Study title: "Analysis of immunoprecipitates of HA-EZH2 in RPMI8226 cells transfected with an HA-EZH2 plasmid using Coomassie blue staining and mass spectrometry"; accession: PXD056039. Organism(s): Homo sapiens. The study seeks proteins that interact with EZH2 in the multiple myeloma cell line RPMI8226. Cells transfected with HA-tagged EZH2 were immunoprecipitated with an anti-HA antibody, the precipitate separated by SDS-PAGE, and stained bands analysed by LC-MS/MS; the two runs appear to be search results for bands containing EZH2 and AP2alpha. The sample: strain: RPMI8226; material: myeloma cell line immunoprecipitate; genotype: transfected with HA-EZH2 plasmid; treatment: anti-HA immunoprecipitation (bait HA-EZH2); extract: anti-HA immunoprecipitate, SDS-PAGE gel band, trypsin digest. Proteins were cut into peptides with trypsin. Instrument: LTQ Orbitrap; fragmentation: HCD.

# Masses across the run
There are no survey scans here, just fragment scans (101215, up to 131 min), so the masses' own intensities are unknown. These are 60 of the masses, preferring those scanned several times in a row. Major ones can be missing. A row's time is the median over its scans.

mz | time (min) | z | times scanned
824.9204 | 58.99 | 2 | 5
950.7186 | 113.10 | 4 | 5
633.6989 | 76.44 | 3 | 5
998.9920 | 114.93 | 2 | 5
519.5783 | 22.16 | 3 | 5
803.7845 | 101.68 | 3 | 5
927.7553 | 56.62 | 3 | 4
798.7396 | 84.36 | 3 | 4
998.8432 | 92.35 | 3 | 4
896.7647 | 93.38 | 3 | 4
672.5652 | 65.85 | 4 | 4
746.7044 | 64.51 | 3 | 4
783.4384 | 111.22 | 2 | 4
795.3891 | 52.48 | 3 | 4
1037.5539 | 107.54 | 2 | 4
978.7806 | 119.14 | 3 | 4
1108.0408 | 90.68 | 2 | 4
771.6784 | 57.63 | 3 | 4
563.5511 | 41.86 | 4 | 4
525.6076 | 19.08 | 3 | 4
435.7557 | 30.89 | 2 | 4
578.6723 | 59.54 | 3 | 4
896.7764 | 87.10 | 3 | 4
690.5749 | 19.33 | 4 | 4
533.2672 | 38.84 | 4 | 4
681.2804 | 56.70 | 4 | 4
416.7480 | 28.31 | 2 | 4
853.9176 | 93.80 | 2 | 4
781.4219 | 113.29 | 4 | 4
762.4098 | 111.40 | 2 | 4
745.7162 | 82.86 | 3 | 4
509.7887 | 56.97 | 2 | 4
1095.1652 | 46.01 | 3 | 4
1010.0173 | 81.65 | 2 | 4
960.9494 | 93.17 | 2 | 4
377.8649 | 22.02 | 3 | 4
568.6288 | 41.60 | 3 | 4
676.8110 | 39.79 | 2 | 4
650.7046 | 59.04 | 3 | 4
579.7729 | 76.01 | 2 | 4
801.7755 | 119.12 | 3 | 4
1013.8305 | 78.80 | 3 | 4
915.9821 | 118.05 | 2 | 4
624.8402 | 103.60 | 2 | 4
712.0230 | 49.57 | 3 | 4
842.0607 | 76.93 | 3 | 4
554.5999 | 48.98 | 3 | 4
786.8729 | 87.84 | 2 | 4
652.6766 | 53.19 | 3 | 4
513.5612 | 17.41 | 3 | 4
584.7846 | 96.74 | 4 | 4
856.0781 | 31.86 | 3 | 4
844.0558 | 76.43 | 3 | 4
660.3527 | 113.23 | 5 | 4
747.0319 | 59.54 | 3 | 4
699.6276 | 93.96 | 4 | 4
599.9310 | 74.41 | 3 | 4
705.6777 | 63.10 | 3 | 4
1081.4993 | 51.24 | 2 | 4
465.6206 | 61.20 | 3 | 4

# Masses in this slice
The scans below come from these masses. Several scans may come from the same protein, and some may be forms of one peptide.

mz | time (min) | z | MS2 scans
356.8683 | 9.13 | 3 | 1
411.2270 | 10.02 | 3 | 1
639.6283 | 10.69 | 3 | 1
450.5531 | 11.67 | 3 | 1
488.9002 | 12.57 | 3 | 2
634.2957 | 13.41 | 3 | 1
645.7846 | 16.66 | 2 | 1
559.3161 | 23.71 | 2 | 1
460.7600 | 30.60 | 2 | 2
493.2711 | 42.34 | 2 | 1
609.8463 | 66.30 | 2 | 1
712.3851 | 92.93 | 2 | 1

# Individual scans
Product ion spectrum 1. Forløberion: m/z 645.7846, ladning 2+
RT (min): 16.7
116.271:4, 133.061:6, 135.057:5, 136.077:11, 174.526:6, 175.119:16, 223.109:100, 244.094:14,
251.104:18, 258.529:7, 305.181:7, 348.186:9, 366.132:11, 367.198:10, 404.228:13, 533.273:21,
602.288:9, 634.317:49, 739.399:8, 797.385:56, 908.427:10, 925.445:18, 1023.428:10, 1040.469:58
Fragment annotation: 175.119 is y1 +R; 404.228 is y3 +QT; 533.273 is y4 +E; 634.317 is y5 +T; 797.385 is y6 +Y; 925.445 is y7 +Q; 1040.469 is y8 +D; 251.104 is b2 +SY; 366.132 is b3 +D; 908.427 is y7-NH3; 223.109 is a2; 244.094 is int DQ; 136.077 is immonium Y
Putative IDs:
#1 SYDQYTEQTR [0.99]

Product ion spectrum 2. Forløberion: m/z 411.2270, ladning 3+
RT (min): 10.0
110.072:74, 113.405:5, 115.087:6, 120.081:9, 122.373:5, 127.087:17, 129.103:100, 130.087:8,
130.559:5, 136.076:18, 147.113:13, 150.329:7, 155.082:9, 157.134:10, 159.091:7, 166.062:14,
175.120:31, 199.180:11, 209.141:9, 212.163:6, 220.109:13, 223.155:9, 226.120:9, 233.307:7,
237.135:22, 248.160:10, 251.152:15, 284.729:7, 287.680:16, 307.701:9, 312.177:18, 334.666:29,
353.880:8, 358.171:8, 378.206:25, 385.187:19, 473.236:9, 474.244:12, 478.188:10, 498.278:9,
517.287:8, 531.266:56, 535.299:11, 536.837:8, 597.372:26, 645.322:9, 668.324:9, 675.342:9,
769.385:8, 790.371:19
Fragment annotation: 175.120 is y1 +R; 474.244 is y5; 531.266 is y6 +G; 668.324 is y7 +H; 334.666 is y7(2+); 385.187 is y8(2+) +T; 498.278 is y10(2+) +LL; 378.206 is y11(3+) +H; 237.135 is b2 +VH; 209.141 is a2; 110.072 is immonium H
Putative IDs:
#1 VHLLTHGGGQGR [0.99]

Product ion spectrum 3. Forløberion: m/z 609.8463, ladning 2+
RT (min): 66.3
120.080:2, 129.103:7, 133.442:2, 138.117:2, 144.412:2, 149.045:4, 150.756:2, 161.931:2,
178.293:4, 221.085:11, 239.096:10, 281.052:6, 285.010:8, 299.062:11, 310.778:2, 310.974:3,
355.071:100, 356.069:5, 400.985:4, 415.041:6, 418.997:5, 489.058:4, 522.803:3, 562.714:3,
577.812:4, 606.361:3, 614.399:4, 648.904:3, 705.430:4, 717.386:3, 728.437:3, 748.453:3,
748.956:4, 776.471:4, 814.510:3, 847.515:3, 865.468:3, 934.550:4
Fragment annotation: 606.361 is y5; 705.430 is y6 +V; 776.471 is y7 +A; 847.515 is y8 +A; 934.550 is y9 +S; 522.803 is y10-H2O(2+); 129.103 is a2; 120.080 is immonium F
Putative IDs:
#1 GVQSAAVQAFLK [0.90]

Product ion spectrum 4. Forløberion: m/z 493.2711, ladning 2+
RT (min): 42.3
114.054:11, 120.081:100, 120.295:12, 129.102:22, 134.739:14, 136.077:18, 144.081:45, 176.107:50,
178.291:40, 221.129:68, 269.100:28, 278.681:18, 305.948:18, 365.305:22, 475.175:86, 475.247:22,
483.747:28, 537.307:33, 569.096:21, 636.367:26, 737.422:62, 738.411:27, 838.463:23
Fragment annotation: 537.307 is y4; 636.367 is y5 +V; 737.422 is y6 +T; 838.463 is y7 +T; 129.102 is y1-H2O; 221.129 is a2; 120.081 is immonium F; 136.077 is immonium Y
Putative IDs:
#1 FTTVYNLK [0.99]

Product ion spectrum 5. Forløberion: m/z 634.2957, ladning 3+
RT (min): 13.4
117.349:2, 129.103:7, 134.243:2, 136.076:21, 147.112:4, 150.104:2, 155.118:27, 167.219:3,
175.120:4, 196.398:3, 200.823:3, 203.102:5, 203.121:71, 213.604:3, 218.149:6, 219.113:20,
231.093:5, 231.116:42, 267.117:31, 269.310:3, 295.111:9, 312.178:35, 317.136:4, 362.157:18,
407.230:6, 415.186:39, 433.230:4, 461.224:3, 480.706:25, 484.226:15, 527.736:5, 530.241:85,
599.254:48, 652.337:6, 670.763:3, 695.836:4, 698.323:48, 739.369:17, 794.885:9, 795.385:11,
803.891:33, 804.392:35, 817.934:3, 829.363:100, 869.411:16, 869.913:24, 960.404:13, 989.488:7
Fragment annotation: 147.112 is y1 +K; 218.149 is y2 +A; 989.488 is y8; 652.337 is y10(2+) +WK; 739.369 is y12(2+) +SS; 803.891 is y13(2+) +E; 869.411 is y14(2+) +M; 295.111 is b2 +YM; 129.103 is y1-H2O; 794.885 is y13-H2O(2+); 795.385 is y13-NH3(2+); 267.117 is a2; 136.076 is immonium Y; 804.392 is y13(2+) isotope; 869.913 is y14(2+) isotope
Putative IDs:
#1 YMESSWKEQQKEEAK [0.99]

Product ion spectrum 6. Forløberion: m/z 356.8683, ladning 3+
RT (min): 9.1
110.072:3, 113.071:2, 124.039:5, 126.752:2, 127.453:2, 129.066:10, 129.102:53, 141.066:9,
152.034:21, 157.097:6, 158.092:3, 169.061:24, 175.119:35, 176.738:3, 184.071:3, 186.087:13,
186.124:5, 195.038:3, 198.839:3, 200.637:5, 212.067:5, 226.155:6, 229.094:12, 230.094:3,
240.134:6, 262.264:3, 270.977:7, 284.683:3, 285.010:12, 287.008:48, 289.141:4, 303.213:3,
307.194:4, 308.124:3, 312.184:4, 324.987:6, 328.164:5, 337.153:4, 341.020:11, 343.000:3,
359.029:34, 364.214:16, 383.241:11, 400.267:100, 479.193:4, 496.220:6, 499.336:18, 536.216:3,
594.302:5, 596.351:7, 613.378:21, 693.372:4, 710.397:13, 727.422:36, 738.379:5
Fragment annotation: 175.119 is y1 +R; 303.213 is y2 +K; 400.267 is y3 +P; 200.637 is y3(2+); 499.336 is y4 +V; 613.378 is y5 +N; 307.194 is y5(2+); 727.422 is y6 +N; 364.214 is y6(2+); 186.087 is b2 +GQ; 383.241 is y3-NH3; 596.351 is y5-NH3; 710.397 is y6-NH3; 169.061 is b2-NH3; 158.092 is a2; 129.102 is int GV-CO; 157.097 is int GV; 226.155 is int PK; 229.094 is int NN; 328.164 is int VNN; 230.094 is int NN isotope
Putative IDs:
#1 GQGVNNVPKR [0.99]

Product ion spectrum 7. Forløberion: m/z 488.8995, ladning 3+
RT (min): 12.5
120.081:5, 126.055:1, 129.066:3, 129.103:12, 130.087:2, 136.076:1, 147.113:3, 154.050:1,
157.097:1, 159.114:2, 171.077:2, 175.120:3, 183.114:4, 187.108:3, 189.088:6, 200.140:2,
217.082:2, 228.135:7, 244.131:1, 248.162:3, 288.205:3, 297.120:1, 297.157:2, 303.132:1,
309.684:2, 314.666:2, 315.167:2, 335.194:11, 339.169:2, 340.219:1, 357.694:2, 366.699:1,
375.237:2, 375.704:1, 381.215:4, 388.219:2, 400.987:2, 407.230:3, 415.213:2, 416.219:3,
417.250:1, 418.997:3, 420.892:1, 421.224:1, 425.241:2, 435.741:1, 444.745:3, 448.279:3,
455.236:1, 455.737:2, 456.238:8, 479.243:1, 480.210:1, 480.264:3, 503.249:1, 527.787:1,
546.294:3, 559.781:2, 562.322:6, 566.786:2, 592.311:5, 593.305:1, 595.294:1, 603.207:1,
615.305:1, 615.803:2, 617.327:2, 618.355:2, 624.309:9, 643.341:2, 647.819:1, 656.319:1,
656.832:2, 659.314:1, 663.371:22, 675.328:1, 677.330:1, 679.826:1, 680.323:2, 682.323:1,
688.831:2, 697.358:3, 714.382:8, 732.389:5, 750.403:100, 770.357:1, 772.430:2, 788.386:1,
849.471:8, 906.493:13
Fragment annotation: 175.120 is y1 +R; 288.205 is y2 +L; 417.250 is y3 +E; 546.294 is y4 +E; 617.327 is y5 +A; 559.781 is y9(2+); 624.309 is y10(2+) +E; 688.831 is y11(2+) +E; 217.082 is b2 +SE; 527.787 is y9-CH4SO(2+); 592.311 is y10-CH4SO(2+); 615.305 is y10-H2O(2+); 615.803 is y10-NH3(2+); 656.832 is y11-CH4SO(2+); 679.826 is y11-H2O(2+); 680.323 is y11-NH3(2+); 682.323 is b6-CH4SO; 189.088 is a2
Putative IDs:
#1 SEERPM(ox)TAEELR selected as M+1 [0.90]

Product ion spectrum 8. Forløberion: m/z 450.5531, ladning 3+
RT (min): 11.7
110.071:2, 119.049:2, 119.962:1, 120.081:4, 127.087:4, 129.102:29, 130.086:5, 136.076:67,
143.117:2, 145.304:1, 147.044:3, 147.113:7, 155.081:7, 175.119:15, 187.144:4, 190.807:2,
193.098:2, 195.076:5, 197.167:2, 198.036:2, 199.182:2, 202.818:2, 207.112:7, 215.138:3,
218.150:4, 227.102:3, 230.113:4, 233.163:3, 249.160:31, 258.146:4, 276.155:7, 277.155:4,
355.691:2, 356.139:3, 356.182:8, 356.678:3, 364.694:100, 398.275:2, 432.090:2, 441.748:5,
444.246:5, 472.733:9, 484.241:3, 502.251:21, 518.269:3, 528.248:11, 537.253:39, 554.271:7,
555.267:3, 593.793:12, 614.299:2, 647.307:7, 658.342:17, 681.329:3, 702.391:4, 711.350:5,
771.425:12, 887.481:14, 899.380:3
Fragment annotation: 175.119 is y1 +R; 364.694 is y6(2+); 472.733 is y8(2+) +TD; 537.253 is y9(2+) +E; 593.793 is y10(2+) +I; 277.155 is b2 +YI; 614.299 is y5-NH3; 711.350 is y6-NH3; 355.691 is y6-H2O(2+); 356.182 is y6-NH3(2+); 528.248 is y9-H2O(2+); 249.160 is a2; 554.271 is int PANRD; 136.076 is immonium Y
Putative IDs:
#1 YIETDPANRDR [0.90]

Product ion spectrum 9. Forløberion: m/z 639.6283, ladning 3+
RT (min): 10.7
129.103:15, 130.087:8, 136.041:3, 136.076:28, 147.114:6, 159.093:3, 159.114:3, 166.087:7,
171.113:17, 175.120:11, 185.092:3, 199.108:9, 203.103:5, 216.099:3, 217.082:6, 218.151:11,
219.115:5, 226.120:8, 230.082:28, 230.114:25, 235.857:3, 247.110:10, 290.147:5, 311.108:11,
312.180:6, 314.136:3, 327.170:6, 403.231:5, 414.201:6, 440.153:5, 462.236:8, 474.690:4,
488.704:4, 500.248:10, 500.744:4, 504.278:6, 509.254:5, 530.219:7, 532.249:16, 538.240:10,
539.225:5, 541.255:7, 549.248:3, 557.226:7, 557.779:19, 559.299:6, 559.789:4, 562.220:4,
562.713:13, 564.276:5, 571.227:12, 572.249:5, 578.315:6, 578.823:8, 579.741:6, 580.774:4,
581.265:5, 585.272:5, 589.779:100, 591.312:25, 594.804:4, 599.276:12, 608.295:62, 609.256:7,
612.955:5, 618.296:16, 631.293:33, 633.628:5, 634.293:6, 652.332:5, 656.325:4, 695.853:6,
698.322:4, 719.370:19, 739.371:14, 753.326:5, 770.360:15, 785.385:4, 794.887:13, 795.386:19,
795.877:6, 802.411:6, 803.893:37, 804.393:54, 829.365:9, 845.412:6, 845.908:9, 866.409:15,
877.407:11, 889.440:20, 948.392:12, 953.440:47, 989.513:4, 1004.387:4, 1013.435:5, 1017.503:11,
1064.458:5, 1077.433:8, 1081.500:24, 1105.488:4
Against scan 5, the neutral mass is about 16.00 Da heavier. Recurring here: that scan's y1, y2, y10(2+), y12(2+) and y13(2+). Shifted by that mass, divided by the ion's charge: that scan's b2 to 311.108, y14(2+) to 877.407.
Fragment annotation: 147.114 is y1 +K; 218.151 is y2 +A; 559.299 is y9(2+); 652.332 is y10(2+) +W; 695.853 is y11(2+) +S; 739.371 is y12(2+) +S; 803.893 is y13(2+) +E; 877.407 is y14(2+) +M(ox); 585.272 is y14(3+); 311.108 is b2 +YM(ox); 440.153 is b3 +E; 129.103 is y1-H2O; 130.087 is y1-NH3; 794.887 is y13-H2O(2+); 795.386 is y13-NH3(2+); 845.412 is y14-CH4SO(2+); 247.110 is b2-CH4SO; 618.296 is prec-CH4SO(3+); 633.628 is prec-H2O(3+); 136.076 is immonium Y; 159.093 is immonium W; 804.393 is y13(2+) isotope; 845.908 is y14-CH4SO(2+) isotope
Putative IDs:
#1 YM(ox)ESSWKEQQKEEAK [0.99]

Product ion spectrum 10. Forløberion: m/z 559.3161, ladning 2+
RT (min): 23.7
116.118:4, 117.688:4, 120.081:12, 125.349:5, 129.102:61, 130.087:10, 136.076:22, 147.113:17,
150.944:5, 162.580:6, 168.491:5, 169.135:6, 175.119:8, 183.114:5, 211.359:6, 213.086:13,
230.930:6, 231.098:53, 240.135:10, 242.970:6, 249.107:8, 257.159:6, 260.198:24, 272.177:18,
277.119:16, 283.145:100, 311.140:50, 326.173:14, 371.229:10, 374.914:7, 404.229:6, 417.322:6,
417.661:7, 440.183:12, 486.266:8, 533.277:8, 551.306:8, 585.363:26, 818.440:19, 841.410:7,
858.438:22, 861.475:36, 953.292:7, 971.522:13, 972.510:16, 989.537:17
Fragment annotation: 147.113 is y1 +K; 260.198 is y2 +I; 585.363 is y5 +PVE; 861.475 is y7 +FE; 989.537 is y8 +Q; 257.159 is b2 +KQ; 404.229 is b3 +F; 533.277 is b4 +E; 858.438 is b7 +PVE; 971.522 is b8 +I; 486.266 is b8(2+); 129.102 is y1-H2O; 130.087 is y1-NH3; 371.229 is y3-H2O; 972.510 is y8-NH3; 240.135 is b2-NH3; 841.410 is b7-NH3; 326.173 is int EPV; 120.081 is immonium F
Putative IDs:
#1 KQFEPVEIK [0.99]

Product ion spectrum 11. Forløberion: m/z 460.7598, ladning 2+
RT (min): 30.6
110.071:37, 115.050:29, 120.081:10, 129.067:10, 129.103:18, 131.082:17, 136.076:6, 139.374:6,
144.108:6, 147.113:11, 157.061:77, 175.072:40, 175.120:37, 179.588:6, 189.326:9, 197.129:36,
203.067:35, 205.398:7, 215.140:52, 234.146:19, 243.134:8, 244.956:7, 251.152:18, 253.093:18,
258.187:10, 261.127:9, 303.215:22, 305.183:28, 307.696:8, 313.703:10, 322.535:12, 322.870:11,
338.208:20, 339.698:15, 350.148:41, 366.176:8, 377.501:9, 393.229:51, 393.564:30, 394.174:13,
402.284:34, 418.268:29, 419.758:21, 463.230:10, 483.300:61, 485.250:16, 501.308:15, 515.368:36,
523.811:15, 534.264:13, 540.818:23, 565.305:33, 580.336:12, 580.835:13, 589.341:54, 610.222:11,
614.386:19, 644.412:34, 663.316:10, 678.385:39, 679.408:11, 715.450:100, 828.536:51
Fragment annotation: 147.113 is y1 +K; 234.146 is y2 +S; 305.183 is y3 +A; 418.268 is y4 +I; 565.305 is y5 +M(ox); 678.385 is y6 +L; 339.698 is y6(2+); 243.134 is b2 +EI; 129.103 is y1-H2O; 501.308 is y5-CH4SO; 614.386 is y6-CH4SO; 307.696 is y6-CH4SO(2+); 338.208 is b3-H2O; 485.250 is b4-H2O; 215.140 is a2
Putative IDs:
#1 EILM(ox)IASK [0.99]

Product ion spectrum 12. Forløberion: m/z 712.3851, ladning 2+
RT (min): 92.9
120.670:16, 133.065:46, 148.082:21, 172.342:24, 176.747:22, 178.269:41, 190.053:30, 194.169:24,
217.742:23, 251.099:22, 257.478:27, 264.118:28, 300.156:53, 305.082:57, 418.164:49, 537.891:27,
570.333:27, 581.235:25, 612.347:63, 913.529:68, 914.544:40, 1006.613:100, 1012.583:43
Fragment annotation: 612.347 is y6; 1006.613 is y10; 190.053 is b1 +(ac)-M(ox); 305.082 is b2 +D; 418.164 is b3 +L
Putative IDs:
#1 (ac)-M(ox)DLPALLPAPTAR [0.90]

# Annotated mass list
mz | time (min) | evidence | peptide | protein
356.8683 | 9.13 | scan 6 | GQGVNNVPKR | SPTY2D1
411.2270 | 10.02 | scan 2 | VHLLTHGGGQGR | ZXDC
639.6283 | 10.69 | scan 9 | YM(ox)ESSWKEQQKEEAK | SPTY2D1
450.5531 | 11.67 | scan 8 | YIETDPANRDR | GSN
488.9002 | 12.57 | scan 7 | SEERPM(ox)TAEELR selected as M+1 | SPTY2D1
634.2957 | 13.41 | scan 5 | YMESSWKEQQKEEAK | SPTY2D1
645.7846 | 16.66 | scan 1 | SYDQYTEQTR | MED25
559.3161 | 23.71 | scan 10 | KQFEPVEIK | SPTY2D1
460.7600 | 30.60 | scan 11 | EILM(ox)IASK | SPTY2D1
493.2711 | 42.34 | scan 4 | FTTVYNLK | ZXDC (or a close relative)
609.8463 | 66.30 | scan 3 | GVQSAAVQAFLK | SPTY2D1
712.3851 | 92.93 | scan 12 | (ac)-M(ox)DLPALLPAPTAR | ZXDC

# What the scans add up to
- Scans 2, 4 and 12: 3 peptides of Zinc finger protein ZXDC (ZXDC, Q2QGD7). These scans cover residues 1-13, 194-205 and 249-256 of its 858 residues. 1 of the peptides could also come from a close relative.
- Scans 3, 5, 6, 7, 9, 10 and 11: 6 peptides of Protein SPT2 homolog (SPTY2D1, Q68D10). These scans cover residues 5-22, 38-49, 179-187, 192-203 and 640-654 of its 685 residues.